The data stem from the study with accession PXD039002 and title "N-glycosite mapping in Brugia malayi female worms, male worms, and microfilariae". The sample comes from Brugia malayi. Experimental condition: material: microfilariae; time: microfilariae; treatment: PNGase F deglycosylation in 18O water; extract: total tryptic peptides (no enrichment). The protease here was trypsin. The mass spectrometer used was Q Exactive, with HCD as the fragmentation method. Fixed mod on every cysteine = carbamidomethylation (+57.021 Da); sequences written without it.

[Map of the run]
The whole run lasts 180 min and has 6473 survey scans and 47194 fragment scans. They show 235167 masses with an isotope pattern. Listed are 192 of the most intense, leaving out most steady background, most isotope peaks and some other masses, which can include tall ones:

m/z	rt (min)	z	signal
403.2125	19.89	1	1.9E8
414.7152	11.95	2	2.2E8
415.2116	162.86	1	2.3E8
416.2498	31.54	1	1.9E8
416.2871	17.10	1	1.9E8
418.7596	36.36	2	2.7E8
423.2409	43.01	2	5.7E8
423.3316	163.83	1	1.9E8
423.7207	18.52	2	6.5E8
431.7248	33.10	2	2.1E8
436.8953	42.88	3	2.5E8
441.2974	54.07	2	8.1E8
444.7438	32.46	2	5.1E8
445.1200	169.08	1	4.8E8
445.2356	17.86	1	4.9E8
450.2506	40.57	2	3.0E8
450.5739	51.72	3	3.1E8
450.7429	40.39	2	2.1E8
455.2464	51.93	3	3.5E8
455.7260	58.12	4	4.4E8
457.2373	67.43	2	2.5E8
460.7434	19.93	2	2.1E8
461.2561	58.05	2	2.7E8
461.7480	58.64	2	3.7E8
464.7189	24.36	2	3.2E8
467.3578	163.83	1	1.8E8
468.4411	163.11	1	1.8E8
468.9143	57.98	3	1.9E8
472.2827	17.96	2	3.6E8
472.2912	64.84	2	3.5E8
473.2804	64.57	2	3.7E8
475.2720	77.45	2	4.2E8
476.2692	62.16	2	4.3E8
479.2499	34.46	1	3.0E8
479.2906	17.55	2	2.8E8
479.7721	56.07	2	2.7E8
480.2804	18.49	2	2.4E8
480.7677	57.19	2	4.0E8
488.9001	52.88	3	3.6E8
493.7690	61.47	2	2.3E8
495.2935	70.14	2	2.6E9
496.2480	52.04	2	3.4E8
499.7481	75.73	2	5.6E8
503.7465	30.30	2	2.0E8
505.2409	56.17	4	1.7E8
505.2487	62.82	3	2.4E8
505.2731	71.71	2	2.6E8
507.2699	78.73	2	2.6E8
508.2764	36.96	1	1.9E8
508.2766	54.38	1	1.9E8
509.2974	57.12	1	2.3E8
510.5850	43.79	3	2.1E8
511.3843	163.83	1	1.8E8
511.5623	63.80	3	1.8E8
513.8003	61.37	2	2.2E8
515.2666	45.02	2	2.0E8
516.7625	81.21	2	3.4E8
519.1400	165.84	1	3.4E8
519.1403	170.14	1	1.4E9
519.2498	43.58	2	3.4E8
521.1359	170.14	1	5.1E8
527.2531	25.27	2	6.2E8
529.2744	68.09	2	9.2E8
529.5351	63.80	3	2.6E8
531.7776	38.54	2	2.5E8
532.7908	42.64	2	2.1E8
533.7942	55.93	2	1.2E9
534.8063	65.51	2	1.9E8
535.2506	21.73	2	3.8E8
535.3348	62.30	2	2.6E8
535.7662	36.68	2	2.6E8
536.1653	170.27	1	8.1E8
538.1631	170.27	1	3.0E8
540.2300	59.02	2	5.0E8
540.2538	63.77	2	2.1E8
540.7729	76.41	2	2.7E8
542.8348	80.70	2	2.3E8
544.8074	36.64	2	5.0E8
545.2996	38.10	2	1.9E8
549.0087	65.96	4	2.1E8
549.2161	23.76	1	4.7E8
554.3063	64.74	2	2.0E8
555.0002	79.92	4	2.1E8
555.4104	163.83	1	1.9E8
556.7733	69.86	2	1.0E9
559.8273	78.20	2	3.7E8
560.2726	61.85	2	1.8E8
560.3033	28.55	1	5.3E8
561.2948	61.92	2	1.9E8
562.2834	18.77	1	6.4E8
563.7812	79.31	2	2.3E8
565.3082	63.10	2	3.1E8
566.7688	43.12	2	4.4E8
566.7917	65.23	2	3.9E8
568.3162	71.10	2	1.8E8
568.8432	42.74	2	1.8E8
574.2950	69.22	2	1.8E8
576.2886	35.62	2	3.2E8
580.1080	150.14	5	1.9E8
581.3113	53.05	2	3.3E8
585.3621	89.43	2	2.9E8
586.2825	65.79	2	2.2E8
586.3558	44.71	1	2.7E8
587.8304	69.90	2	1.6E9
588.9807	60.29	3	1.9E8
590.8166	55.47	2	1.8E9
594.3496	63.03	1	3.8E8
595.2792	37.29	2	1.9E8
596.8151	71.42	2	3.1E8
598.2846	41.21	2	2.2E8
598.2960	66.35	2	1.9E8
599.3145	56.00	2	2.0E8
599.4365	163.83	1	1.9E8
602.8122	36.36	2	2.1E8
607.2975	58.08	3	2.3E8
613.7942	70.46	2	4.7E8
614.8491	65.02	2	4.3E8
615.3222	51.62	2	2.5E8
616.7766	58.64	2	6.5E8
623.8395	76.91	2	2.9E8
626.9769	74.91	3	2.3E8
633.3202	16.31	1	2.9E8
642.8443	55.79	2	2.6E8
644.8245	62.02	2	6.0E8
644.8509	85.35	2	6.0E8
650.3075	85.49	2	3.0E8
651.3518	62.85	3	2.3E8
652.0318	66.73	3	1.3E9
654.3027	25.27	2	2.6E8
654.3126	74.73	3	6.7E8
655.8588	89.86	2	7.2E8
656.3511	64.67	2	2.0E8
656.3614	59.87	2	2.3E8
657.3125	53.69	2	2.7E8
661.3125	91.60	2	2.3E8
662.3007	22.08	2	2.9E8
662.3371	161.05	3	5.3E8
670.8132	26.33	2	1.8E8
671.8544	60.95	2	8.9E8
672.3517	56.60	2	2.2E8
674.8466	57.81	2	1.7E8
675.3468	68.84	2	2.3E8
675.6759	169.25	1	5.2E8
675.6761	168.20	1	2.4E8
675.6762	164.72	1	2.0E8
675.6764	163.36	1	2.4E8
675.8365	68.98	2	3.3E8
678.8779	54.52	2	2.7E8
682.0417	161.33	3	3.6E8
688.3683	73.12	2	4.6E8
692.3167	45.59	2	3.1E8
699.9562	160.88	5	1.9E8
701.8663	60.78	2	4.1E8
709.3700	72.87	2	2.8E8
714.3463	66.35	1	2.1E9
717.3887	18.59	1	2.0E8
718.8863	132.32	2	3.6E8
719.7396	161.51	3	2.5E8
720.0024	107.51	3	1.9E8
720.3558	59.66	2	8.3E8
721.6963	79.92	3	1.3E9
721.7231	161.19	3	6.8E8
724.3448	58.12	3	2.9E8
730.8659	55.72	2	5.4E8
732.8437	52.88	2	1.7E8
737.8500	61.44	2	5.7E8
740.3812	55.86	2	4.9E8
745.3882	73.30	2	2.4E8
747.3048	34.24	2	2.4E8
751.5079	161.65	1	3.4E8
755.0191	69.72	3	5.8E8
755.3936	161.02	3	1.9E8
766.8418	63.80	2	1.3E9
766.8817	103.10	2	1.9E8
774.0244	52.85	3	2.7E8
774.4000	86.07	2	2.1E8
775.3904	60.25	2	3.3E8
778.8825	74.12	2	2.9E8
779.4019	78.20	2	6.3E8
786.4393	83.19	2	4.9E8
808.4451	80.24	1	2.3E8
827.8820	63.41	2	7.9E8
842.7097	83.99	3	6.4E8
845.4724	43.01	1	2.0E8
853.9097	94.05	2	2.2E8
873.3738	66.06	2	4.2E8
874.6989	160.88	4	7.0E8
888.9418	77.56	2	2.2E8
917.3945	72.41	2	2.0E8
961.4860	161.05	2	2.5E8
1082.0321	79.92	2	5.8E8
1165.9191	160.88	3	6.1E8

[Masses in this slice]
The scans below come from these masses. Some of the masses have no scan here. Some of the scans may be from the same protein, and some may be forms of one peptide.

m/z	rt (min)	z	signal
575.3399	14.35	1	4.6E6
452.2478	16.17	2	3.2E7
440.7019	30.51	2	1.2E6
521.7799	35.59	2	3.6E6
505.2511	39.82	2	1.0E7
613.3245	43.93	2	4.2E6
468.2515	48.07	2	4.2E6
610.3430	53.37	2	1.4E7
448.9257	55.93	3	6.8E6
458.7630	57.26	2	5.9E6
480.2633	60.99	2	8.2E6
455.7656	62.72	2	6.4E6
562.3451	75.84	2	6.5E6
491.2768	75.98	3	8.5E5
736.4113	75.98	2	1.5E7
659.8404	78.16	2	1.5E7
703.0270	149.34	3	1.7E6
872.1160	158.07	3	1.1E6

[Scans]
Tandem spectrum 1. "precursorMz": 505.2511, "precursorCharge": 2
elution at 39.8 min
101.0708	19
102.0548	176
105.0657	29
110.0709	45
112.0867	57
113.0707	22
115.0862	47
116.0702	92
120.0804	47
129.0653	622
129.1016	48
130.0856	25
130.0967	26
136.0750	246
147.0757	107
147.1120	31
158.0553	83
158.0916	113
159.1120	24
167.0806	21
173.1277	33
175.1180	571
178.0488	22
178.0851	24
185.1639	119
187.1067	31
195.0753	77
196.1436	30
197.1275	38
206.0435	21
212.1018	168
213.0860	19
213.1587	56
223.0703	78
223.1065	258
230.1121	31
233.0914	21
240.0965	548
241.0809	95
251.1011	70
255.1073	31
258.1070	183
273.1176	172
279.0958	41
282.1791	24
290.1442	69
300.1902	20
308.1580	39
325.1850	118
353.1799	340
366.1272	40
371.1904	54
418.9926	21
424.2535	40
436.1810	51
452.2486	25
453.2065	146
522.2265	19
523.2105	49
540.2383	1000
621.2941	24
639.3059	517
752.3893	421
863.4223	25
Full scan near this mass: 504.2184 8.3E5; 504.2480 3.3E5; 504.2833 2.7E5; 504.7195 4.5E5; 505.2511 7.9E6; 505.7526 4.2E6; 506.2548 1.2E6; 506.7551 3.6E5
Ions assigned:
  101.0708 Q immonium
  102.0548 a1
  112.0867 R-17 immonium
  136.0750 Y immonium
  158.0916 y1-17
  159.1120 int(VS-28)
  175.1180 y1
  185.1639 int(LV-28)
  187.1067 int(VS)
  213.1587 int(LV)
  223.1065 int(SY-28)
  230.1121 a2
  233.0914 int(SY-18)
  240.0965 b2-18
  241.0809 b2-17
  251.1011 int(SY)
  258.1070 b2
  273.1176 y2-17
  279.0958 int(YD)
  282.1791 int(LVS-18)
  290.1442 y2
  300.1902 int(LVS)
  353.1799 b3-18
  366.1272 int(SYD)
  371.1904 b3
  436.1810 y3-17
  452.2486 b4-18
  453.2065 y3
  522.2265 y4-18
  523.2105 y4-17
  540.2383 y4
  621.2941 y5-18
  639.3059 y5
  752.3893 y6
  863.4223 y7-17
Sequence: EQLVSYDR
Confidence: 99%

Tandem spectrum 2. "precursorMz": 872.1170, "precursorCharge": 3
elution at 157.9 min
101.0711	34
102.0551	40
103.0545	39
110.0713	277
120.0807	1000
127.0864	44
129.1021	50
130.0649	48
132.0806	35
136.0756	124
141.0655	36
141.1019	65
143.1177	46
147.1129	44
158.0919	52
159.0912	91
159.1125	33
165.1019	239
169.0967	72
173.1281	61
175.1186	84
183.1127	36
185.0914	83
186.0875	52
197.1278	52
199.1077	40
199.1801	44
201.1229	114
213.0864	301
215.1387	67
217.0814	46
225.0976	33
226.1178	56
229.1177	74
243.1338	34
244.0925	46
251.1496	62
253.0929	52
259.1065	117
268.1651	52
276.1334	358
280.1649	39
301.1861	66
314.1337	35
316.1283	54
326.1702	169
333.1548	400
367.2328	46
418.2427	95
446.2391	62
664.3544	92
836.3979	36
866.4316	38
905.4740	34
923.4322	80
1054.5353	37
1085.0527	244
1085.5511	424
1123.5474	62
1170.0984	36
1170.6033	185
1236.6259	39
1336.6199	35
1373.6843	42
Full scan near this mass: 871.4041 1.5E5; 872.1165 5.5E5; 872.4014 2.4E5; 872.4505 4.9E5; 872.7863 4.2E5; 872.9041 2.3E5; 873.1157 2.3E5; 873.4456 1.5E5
Ions assigned:
  101.0711 Q immonium
  102.0551 E immonium
  110.0713 H immonium
  120.0807 F immonium
  158.0919 y1-17
  159.0912 W immonium
  173.1281 int(TV-28)
  175.1186 y1
  183.1127 int(TV-18)
  185.0914 int(PD-28)
  186.0875 int(QG)
  197.1278 int(LT-18)
  201.1229 int(TV)
  213.0864 int(PD)
  215.1387 int(LT)
  225.0976 int(DH-28)
  229.1177 int(DL)
  243.1338 int(LE)
  251.1496 int(HL)
  253.0929 int(DH)
  259.1065 b2-17
  268.1651 int(GIP)
  276.1334 b2
  316.1283 b3-17
  326.1702 int(IPD)
  333.1548 b3
  418.2427 a4
  446.2391 b4
  664.3544 y5
  836.3979 y7
  866.4316 p-17^3
  923.4322 y8
  1085.0527 y19^2
  1085.5511 y19^2 iso1
  1123.5474 y10
  1170.0984 y21^2
  1236.6259 y11
  1373.6843 y12
Sequence: FQGIPDLLELDHLTVSGDVWFGR
Confidence: 90%

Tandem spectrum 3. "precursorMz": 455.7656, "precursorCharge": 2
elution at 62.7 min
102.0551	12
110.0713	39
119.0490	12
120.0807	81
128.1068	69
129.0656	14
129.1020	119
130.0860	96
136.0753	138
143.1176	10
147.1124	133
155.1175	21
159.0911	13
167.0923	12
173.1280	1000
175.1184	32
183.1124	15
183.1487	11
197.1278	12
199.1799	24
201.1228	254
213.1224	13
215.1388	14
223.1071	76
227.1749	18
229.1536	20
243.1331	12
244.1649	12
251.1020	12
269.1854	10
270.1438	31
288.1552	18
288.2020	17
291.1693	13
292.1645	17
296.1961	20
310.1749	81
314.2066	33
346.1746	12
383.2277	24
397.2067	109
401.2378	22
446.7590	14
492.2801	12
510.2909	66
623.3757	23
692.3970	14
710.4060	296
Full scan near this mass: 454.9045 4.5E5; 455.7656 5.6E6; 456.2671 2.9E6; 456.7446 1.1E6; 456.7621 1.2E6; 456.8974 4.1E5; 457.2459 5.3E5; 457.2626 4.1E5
Ions assigned:
  129.1020 y1-18
  130.0860 y1-17
  136.0753 Y immonium
  147.1124 y1
  173.1280 a2
  183.1124 b2-18
  199.1799 int(LL-28)
  201.1228 b2
  223.1071 int(SY-28)
  227.1749 int(LL)
  251.1020 int(SY)
  270.1438 b3-18
  288.1552 b3
  292.1645 y2-18
  296.1961 int(LSL-18)
  310.1749 y2
  314.2066 int(LSL)
  383.2277 b4-18
  397.2067 y3
  401.2378 b4
  446.7590 p-18^2
  492.2801 y4-18
  510.2909 y4
  623.3757 y5
  692.3970 y6-18
  710.4060 y6
Sequence: SLSLLSYK
Confidence: 99%

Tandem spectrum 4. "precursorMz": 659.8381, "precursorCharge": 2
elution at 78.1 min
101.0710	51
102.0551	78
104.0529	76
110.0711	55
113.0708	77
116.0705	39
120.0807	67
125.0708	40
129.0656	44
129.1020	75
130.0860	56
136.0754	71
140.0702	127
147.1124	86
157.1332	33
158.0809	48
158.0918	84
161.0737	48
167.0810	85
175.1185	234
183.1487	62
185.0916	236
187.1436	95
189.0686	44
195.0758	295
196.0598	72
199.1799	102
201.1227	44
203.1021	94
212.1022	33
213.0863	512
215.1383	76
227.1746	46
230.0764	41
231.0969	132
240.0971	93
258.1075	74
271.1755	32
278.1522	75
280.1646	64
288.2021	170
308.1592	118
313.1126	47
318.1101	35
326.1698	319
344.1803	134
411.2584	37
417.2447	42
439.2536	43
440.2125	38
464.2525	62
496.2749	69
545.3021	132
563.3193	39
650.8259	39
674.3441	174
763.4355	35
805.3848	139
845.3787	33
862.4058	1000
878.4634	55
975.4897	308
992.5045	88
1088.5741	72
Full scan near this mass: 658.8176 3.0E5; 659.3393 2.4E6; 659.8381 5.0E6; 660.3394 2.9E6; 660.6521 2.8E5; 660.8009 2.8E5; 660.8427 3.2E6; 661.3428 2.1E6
Ions assigned:
  101.0710 Q immonium
  102.0551 a1
  104.0529 M immonium
  158.0918 y1-17
  161.0737 int(GM-28)
  175.1185 y1
  187.1436 int(TL-28)
  189.0686 int(GM)
  199.1799 int(LL-28)
  203.1021 a2
  213.0863 b2-18
  215.1383 int(TL)
  227.1746 int(LL)
  231.0969 b2
  240.0971 int(EQ-18)
  258.1075 int(EQ)
  271.1755 y2-17
  288.2021 y2
  318.1101 int(GME)
  326.1698 b3-18
  344.1803 b3
  417.2447 y3
  439.2536 b4-18
  496.2749 b5-18
  545.3021 y4
  650.8259 p-18^2
  674.3441 y5
  805.3848 y6
  845.3787 y7-17
  862.4058 y7
  975.4897 y8
  1088.5741 y9
Sequence: ETLLGMEQELR
Confidence: 99%

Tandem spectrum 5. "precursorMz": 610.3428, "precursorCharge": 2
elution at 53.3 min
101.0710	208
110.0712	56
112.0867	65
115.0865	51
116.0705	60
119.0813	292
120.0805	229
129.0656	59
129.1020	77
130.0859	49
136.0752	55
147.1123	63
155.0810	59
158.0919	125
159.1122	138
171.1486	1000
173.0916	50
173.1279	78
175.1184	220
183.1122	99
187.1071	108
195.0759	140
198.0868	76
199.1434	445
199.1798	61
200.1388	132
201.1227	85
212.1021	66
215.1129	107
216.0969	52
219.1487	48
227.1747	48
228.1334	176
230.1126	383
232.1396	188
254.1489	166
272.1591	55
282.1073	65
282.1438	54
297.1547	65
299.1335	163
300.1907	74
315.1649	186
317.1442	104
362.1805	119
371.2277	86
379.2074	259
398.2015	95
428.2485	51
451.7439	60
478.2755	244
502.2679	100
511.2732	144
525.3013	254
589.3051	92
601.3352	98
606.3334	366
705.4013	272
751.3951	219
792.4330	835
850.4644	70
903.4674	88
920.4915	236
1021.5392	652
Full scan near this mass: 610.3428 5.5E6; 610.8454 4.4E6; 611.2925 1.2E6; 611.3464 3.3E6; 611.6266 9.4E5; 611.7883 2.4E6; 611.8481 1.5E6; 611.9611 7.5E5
Ions assigned:
  101.0710 Q immonium
  112.0867 R-17 immonium
  120.0805 F immonium
  158.0919 y1-17
  159.1122 int(SV-28)
  171.1486 a2
  173.1279 int(VT-28)
  175.1184 y1
  183.1122 int(VT-18)
  187.1071 int(SV)
  198.0868 int(QS-18)
  199.1434 b2
  200.1388 int(VQ-28)
  201.1227 int(VT)
  212.1021 int(TQ-18)
  215.1129 y2-17
  216.0969 int(QS)
  228.1334 int(VQ)
  230.1126 int(TQ)
  232.1396 y2
  297.1547 int(QSV-18)
  299.1335 int(TQS-18)
  300.1907 b3
  315.1649 int(QSV)
  317.1442 int(TQS)
  362.1805 y3-17
  379.2074 y3
  428.2485 b4
  451.7439 y8-18^2
  478.2755 y4
  502.2679 y9-18^2
  511.2732 y9^2
  589.3051 y5-17
  601.3352 p-18^2
  606.3334 y5
  705.4013 y6
  792.4330 y7
  903.4674 y8-17
  920.4915 y8
  1021.5392 y9
Sequence: VVTQSVQVFGR
Confidence: 99%

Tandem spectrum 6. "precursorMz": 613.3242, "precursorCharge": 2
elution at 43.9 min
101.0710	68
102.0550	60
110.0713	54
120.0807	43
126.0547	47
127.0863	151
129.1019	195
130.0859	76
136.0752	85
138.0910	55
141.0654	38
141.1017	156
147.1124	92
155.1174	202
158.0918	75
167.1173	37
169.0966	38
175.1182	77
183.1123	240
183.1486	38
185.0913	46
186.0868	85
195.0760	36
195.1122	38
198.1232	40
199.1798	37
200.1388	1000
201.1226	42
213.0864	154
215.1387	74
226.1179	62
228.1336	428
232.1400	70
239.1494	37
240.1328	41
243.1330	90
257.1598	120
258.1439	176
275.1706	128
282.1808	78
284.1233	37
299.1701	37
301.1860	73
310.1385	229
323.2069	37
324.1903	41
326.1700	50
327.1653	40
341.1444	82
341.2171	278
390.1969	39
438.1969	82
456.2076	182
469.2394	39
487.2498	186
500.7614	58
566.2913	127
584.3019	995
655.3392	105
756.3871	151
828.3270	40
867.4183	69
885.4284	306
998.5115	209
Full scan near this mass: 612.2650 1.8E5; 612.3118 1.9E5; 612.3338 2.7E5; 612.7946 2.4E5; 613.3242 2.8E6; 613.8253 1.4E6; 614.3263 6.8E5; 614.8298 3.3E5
Ions assigned:
  101.0710 Q immonium
  102.0550 E immonium
  129.1019 y1-18
  130.0859 y1-17
  141.1017 int(AP-28)
  147.1124 y1
  167.1173 int(PP-28)
  169.0966 int(AP)
  185.0913 int(PD-28)
  195.1122 int(PP)
  200.1388 a2
  213.0864 int(PD)
  215.1387 int(IE-28)
  228.1336 b2
  243.1330 int(IE)
  257.1598 y2-18
  258.1439 y2-17
  275.1706 y2
  310.1385 int(PPD)
  323.2069 b3-18
  324.1903 b3-17
  341.1444 int(PDQ)
  341.2171 b3
  390.1969 y3
  438.1969 int(PPDQ)
  469.2394 y4-18
  487.2498 y4
  566.2913 y5-18
  584.3019 y5
  655.3392 y6
  756.3871 y7
  867.4183 y8-18
  885.4284 y8
  998.5115 y9
Sequence: NLIETAPPDQK
Confidence: 99%

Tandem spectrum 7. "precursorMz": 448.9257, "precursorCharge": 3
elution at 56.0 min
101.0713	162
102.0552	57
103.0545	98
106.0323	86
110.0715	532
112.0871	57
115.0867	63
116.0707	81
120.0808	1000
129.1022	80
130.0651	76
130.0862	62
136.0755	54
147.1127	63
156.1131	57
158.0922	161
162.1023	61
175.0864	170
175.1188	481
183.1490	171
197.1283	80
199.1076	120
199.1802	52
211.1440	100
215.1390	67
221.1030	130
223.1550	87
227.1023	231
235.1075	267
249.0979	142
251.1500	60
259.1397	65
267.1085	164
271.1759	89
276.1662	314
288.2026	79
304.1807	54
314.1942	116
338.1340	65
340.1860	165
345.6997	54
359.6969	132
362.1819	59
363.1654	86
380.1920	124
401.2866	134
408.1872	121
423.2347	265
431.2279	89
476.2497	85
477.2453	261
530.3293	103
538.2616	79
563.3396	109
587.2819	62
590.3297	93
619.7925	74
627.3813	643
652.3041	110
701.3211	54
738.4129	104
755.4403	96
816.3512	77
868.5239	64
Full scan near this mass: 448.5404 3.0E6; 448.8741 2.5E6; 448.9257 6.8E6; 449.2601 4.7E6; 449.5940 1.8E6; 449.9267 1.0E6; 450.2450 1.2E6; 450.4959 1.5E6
Ions assigned:
  101.0713 Q immonium
  102.0552 E immonium
  110.0715 H immonium
  112.0871 R-17 immonium
  158.0922 y1-17
  175.1188 y1
  183.1490 a2
  211.1440 b2
  271.1759 y2-17
  288.2026 y2
  314.1942 y5^2
  340.1860 b3
  359.6969 b6^2
  362.1819 int(LEH-18)
  380.1920 int(LEH)
  401.2866 y3
  477.2453 b4
  530.3293 y4
  590.3297 b5
  627.3813 y5
  738.4129 y6-17
  755.4403 y6
  868.5239 y7
Sequence: PLEHIQPEILR
Confidence: 99%

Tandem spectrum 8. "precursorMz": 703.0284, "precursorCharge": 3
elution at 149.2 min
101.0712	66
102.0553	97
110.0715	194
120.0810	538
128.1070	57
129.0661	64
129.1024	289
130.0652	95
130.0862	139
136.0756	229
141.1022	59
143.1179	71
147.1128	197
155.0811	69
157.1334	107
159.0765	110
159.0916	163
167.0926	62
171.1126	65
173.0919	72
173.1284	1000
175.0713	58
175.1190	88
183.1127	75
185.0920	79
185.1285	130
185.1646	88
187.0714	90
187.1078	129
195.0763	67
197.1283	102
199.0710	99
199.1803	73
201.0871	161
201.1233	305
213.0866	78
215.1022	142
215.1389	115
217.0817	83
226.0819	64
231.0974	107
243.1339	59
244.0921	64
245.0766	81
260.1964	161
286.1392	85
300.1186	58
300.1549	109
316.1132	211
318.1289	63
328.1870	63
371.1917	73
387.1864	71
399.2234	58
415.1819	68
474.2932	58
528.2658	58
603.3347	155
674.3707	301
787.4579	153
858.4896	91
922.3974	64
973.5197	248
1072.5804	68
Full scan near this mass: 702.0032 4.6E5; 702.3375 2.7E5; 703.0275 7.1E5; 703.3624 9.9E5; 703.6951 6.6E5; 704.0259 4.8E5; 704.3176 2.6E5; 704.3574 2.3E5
Ions assigned:
  102.0553 E immonium
  129.1024 y1-18
  130.0862 y1-17
  147.1128 y1
  173.1284 a2
  183.1127 b2-18
  201.1233 b2
  260.1964 y2
  286.1392 int(VDA)
  300.1186 int(SET-18)
  300.1549 int(DAL)
  316.1132 int(AED)
  318.1289 int(SET)
  328.1870 int(LVD)
  371.1917 int(DALA)
  399.2234 int(LVDA)
  415.1819 int(AEDV)
  474.2932 y4
  603.3347 y5
  674.3707 y6
  787.4579 y7
  858.4896 y8
  922.3974 b9
  973.5197 y9
  1072.5804 y10
Sequence: SISSSETTELVDALAEDVLK
Confidence: 99%

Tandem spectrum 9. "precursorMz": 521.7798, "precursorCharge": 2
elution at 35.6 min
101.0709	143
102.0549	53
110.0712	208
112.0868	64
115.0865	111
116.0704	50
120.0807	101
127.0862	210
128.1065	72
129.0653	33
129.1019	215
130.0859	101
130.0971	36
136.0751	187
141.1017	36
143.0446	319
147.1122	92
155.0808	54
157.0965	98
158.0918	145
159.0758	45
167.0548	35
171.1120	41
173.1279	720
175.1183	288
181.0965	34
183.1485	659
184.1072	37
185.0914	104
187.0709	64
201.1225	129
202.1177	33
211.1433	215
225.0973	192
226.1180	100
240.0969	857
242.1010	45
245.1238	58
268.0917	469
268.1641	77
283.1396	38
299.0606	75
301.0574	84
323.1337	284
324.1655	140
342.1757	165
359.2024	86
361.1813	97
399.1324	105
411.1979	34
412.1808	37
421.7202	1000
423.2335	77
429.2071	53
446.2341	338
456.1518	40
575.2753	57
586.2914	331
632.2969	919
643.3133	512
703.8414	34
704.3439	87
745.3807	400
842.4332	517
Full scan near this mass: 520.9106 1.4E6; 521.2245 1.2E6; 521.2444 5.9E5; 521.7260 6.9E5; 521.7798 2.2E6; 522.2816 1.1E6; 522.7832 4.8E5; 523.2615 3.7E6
Ions assigned:
  102.0549 E immonium
  112.0868 R-17 immonium
  157.0965 int(SP-28)
  158.0918 y1-17
  159.0758 int(GE-28)
  171.1120 int(LG)
  173.1279 a2
  175.1183 y1
  183.1485 int(PL-28)
  185.0914 int(SP)
  187.0709 int(GE)
  201.1225 b2
  211.1433 int(PL)
  245.1238 y2-17
  268.1641 int(PLG)
  342.1757 y3-17
  359.2024 y3
  421.7202 y8^2
  429.2071 y4-17
  446.2341 y4
  575.2753 y5
  632.2969 y6
  745.3807 y7
  842.4332 y8
Sequence: TVPLGESPSR
Confidence: 99%

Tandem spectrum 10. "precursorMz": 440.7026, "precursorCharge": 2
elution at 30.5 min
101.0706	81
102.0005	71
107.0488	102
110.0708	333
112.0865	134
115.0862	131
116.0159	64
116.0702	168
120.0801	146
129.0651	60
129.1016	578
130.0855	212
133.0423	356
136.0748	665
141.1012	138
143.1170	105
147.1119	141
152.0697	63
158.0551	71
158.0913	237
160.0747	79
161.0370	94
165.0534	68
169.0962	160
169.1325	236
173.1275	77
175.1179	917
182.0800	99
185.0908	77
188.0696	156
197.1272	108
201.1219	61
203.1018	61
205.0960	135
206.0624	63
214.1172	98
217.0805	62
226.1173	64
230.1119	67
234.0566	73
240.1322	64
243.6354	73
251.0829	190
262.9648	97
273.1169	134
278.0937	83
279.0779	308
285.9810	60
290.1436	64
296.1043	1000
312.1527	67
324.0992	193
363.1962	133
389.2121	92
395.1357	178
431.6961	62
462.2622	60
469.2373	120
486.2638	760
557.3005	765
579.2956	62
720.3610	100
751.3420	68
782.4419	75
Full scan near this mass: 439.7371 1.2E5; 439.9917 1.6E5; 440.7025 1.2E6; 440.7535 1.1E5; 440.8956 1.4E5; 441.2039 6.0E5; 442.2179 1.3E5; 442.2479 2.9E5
Ions assigned:
  112.0865 R-17 immonium
  133.0423 a1
  136.0748 Y immonium
  141.1012 int(AP-28)
  158.0913 y1-17
  169.0962 int(AP)
  169.1325 int(PV-28)
  175.1179 y1
  197.1272 int(PV)
  243.6354 y4^2
  273.1169 y2-17
  290.1436 y2
  296.1043 a2
  312.1527 int(PVD)
  324.0992 b2
  389.2121 y3
  395.1357 b3
  431.6961 p-18^2
  469.2373 y4-17
  486.2638 y4
  557.3005 y5
  720.3610 y6
Sequence: CYAPVDR
Confidence: 99%

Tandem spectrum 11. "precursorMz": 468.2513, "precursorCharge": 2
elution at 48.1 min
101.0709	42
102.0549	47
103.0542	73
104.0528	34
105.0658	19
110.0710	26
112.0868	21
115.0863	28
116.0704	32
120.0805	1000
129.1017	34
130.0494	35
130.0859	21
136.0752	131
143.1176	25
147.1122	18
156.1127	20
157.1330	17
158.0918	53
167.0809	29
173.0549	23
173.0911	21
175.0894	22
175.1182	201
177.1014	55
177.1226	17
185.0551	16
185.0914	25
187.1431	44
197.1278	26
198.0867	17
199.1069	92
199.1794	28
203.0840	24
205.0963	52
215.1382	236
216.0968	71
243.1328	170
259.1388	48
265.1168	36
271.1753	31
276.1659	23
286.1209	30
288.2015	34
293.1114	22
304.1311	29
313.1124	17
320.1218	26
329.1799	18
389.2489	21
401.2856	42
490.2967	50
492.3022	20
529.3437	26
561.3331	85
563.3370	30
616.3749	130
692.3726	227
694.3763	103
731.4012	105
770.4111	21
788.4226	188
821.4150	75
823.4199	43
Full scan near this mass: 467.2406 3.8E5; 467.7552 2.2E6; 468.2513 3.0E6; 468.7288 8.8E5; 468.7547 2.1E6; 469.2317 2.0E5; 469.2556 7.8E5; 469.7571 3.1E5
Ions assigned:
  101.0709 Q immonium
  112.0868 R-17 immonium
  120.0805 F immonium
  158.0918 y1-17
  173.0549 int(GD)
  175.1182 y1
  177.1014 a2
  198.0867 int(SQ-18)
  205.0963 b2
  216.0968 int(SQ)
  271.1753 y2-17
  288.2015 y2
  320.1218 b3
  329.1799 int(SQL)
  401.2856 y3
  529.3437 y4
  616.3749 y5
  731.4012 y6
  770.4111 y7-18
  788.4226 y7
Sequence: FGDSQLIR
Confidence: 99%

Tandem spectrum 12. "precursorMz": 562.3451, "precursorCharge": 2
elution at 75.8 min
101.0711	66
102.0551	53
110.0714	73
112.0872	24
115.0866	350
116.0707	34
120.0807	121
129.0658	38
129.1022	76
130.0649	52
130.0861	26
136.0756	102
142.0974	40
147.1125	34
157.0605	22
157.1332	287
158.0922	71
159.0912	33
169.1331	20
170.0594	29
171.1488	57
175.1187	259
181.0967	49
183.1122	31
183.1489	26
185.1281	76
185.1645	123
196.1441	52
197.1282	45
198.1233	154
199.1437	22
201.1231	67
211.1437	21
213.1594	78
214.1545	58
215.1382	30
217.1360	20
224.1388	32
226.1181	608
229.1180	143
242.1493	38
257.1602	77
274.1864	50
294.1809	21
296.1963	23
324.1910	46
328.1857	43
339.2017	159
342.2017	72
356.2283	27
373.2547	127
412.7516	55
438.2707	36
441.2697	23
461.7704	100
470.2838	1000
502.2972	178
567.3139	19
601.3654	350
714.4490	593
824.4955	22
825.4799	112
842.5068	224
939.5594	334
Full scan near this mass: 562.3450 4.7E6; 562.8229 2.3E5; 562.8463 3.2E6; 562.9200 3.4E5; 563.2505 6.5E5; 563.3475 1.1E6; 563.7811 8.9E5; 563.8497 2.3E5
Ions assigned:
  101.0711 Q immonium
  102.0551 E immonium
  112.0872 R-17 immonium
  157.1332 a2
  158.0922 y1-17
  171.1488 int(VV-28)
  175.1187 y1
  183.1489 int(LP-28)
  185.1281 b2
  185.1645 int(LV-28)
  198.1233 int(PQ-28)
  199.1437 int(VV)
  201.1231 int(VE-28)
  211.1437 int(LP)
  213.1594 int(LV)
  214.1545 int(QL-28)
  226.1181 int(PQ)
  229.1180 int(VE)
  242.1493 int(QL)
  257.1602 y2-17
  274.1864 y2
  324.1910 int(LVE-18)
  328.1857 int(VEV)
  339.2017 int(LPQ)
  342.2017 int(LVE)
  356.2283 y3-17
  373.2547 y3
  412.7516 y7-18^2
  438.2707 int(PQLV)
  441.2697 int(LVEV)
  461.7704 y8-17^2
  470.2838 y8^2
  502.2972 y4
  567.3139 int(PQLVE)
  601.3654 y5
  714.4490 y6
  824.4955 y7-18
  825.4799 y7-17
  842.5068 y7
  939.5594 y8
Sequence: ALPQLVEVVR
Confidence: 99%

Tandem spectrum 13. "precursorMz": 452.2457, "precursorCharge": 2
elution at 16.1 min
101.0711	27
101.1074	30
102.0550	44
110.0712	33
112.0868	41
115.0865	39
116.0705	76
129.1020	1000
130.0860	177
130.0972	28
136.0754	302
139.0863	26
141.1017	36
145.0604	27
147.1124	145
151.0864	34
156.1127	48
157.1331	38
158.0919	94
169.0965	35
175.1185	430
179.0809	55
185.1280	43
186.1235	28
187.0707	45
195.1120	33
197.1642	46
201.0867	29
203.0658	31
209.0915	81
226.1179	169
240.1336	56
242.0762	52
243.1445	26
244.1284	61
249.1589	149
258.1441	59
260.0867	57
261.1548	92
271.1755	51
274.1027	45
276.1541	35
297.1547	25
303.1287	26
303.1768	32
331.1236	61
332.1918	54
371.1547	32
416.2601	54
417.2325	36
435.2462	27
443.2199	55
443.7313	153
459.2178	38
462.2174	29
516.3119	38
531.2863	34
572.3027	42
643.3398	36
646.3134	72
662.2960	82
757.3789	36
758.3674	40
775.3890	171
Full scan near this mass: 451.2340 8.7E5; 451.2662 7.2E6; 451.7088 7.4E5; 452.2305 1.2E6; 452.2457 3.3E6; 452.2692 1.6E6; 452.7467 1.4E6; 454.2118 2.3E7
Ions assigned:
  101.1074 a1
  129.1020 y1-18
  130.0860 y1-17
  147.1124 y1
  169.0965 b2-17
  186.1235 b2
  242.0762 int(GSD-18)
  243.1445 y2-18
  244.1284 y2-17
  260.0867 int(GSD)
  261.1548 y2
  274.1027 int(SDA)
  331.1236 int(GSDA)
  332.1918 y3
  371.1547 b4-17
  443.7313 p-17^2
  459.2178 b5
  516.3119 y5
  572.3027 b6
  643.3398 b7
  757.3789 b8
  758.3674 y8-17
  775.3890 y8
Sequence: KGSDALANK
Confidence: 90%

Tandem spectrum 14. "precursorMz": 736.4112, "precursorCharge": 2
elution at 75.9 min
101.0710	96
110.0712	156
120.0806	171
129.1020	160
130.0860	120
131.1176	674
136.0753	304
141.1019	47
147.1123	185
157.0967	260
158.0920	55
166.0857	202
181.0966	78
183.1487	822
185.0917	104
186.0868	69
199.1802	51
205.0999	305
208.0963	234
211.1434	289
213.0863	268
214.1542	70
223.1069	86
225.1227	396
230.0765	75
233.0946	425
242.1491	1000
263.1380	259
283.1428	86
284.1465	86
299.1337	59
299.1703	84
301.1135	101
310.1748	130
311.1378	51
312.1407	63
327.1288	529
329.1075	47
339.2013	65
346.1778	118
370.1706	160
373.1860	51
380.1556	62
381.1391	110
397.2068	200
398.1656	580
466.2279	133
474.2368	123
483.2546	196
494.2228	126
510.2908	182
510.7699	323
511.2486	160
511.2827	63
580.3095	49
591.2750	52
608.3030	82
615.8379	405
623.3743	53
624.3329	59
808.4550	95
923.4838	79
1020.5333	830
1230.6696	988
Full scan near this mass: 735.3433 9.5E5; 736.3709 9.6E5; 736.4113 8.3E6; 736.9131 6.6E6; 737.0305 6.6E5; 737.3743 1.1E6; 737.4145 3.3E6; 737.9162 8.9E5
Ions assigned:
  101.0710 Q immonium
  129.1020 y1-18
  130.0860 y1-17
  136.0753 Y immonium
  147.1123 y1
  158.0920 int(NA-28)
  183.1487 int(PL-28)
  185.0917 int(PD-28)
  186.0868 int(NA)
  211.1434 int(PL)
  213.0863 int(PD)
  214.1542 a2
  225.1227 b2-17
  230.0765 int(DN)
  242.1491 b2
  299.1703 int(NAI)
  301.1135 int(DNA)
  310.1748 y2
  327.1288 int(PDN)
  339.2013 b3
  397.2068 y3
  398.1656 int(PDNA)
  510.2908 y4
  510.7699 y9^2
  511.2486 int(PDNAI)
  608.3030 int(PLPDNA)
  615.8379 y11^2
  623.3743 y5
  624.3329 int(PDNAII)
  808.4550 y7
  923.4838 y8
  1020.5333 y9
  1230.6696 y11
Sequence: IQPLPDNAIISYK
Confidence: 99%

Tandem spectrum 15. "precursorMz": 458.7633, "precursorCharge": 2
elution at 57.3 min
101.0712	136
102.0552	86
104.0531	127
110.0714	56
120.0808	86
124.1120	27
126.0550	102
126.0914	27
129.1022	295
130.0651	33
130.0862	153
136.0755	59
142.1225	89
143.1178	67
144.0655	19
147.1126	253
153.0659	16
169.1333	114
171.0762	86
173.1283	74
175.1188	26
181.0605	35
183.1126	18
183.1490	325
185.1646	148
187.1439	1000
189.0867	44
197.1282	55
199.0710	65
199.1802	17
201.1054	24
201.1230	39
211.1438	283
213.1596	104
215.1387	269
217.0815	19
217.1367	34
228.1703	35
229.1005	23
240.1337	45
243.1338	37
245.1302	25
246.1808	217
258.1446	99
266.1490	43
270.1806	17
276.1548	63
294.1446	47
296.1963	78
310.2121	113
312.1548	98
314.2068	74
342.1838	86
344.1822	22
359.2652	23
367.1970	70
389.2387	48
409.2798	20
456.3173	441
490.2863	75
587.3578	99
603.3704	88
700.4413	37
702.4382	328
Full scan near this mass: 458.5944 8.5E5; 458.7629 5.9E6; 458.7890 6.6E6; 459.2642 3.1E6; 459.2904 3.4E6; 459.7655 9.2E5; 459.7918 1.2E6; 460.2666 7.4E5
Ions assigned:
  102.0552 a1
  104.0531 M immonium
  129.1022 y1-18
  130.0862 y1-17
  147.1126 y1
  189.0867 a2
  199.0710 b2-18
  217.0815 b2
  228.1703 y2-18
  246.1808 y2
  310.2121 int(PIV)
  312.1548 b3-18
  342.1838 int(LMP)
  359.2652 y3
  456.3173 y4
  587.3578 y5
  700.4413 y6
Sequence: ESLMPIVK
Confidence: 99%
Probable co-eluting peptide: TIVLTLEK (2+), giving b2 215.1387, y2 276.1548, b3 314.2068, y3 389.2387, y4 490.2863, y5 603.3704, y6 702.4382

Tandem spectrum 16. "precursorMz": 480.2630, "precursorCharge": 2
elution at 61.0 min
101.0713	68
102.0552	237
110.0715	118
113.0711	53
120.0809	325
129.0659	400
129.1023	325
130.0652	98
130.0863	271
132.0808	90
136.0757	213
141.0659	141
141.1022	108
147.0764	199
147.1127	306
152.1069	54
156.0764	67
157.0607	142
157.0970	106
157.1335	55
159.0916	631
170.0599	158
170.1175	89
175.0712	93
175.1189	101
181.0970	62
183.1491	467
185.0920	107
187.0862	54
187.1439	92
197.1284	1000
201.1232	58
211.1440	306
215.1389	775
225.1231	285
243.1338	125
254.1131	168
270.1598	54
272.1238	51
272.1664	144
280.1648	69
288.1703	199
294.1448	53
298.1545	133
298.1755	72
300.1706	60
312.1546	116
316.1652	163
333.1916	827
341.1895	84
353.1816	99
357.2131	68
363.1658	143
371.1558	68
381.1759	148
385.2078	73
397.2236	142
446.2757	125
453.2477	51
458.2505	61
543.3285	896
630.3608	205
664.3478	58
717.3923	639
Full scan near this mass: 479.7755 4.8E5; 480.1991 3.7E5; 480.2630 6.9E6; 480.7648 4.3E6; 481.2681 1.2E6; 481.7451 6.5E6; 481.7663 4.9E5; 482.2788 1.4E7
Ions assigned:
  102.0552 a1
  129.1023 y1-18
  130.0863 y1-17
  147.0764 int(SS-28)
  147.1127 y1
  157.0607 int(SS-18)
  157.0970 int(SP-28)
  159.0916 W immonium
  175.0712 int(SS)
  183.1491 int(PL-28)
  185.0920 int(SP)
  201.1232 int(LS)
  211.1440 int(PL)
  215.1389 a2
  225.1231 b2-18
  243.1338 b2
  254.1131 int(SSP-18)
  272.1238 int(SSP)
  272.1664 y4^2
  280.1648 int(SPL-18)
  298.1755 int(SPL)
  300.1706 int(LW)
  312.1546 b3-18
  316.1652 y2-17
  333.1916 y2
  385.2078 int(LSSP)
  397.2236 int(PLW)
  446.2757 y3
  543.3285 y4
  630.3608 y5
  717.3923 y6
Sequence: ELSSPLWK
Confidence: 99%

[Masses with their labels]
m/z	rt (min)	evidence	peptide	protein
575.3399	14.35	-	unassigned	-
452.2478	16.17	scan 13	KGSDALANK	trx
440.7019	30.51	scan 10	CYAPVDR	Bma-ddb-1
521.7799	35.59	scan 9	TVPLGESPSR	Bma-ddb-1
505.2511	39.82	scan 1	EQLVSYDR	bma-rps-16
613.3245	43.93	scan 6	NLIETAPPDQK	UTP--glucose-1-phosphate uridylyltransferase (A0A1I9G4L1)
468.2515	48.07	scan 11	FGDSQLIR	Bma-ddb-1
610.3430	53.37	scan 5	VVTQSVQVFGR	bma-rps-16
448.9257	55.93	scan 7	PLEHIQPEILR	bma-rps-16
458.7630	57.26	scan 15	ESLMPIVK	UTP--glucose-1-phosphate uridylyltransferase (A0A1I9G4L1)
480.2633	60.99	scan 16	ELSSPLWK	Bma-ddb-1
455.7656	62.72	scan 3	SLSLLSYK	Bma-ddb-1
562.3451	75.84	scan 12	ALPQLVEVVR	Bma-ddb-1
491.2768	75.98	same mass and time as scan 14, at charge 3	IQPLPDNAIISYK	UTP--glucose-1-phosphate uridylyltransferase (A0A1I9G4L1)
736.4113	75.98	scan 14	IQPLPDNAIISYK	UTP--glucose-1-phosphate uridylyltransferase (A0A1I9G4L1)
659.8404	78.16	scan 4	ETLLGMEQELR	UTP--glucose-1-phosphate uridylyltransferase (A0A1I9G4L1)
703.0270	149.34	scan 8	SISSSETTELVDALAEDVLK	Bma-ddb-1
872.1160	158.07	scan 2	FQGIPDLLELDHLTVSGDVWFGR	UTP--glucose-1-phosphate uridylyltransferase (A0A1I9G4L1)

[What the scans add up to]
- Scans 1, 5 and 7: 3 peptides of Small ribosomal subunit protein uS9 (bma-rps-16, A0A0J9XMG4). These scans cover residues 2-12, 35-45 and 107-114 of its 143 residues.
- Scans 2, 4, 6, 14 and 15: 5 peptides of UTP--glucose-1-phosphate uridylyltransferase (Bm13963, A0A1I9G4L1). These scans cover residues 61-82, 111-123, 233-240 and 478-500 of its 540 residues.
- Scans 3, 8, 9, 10, 11, 12 and 16: 7 peptides of BMA-DDB-1, isoform e (Bma-ddb-1, A0A1P6C4B3). These scans cover residues 196-203, 259-265, 331-338, 569-578, 715-724, 929-936 and 1118-1137 of its 1146 residues.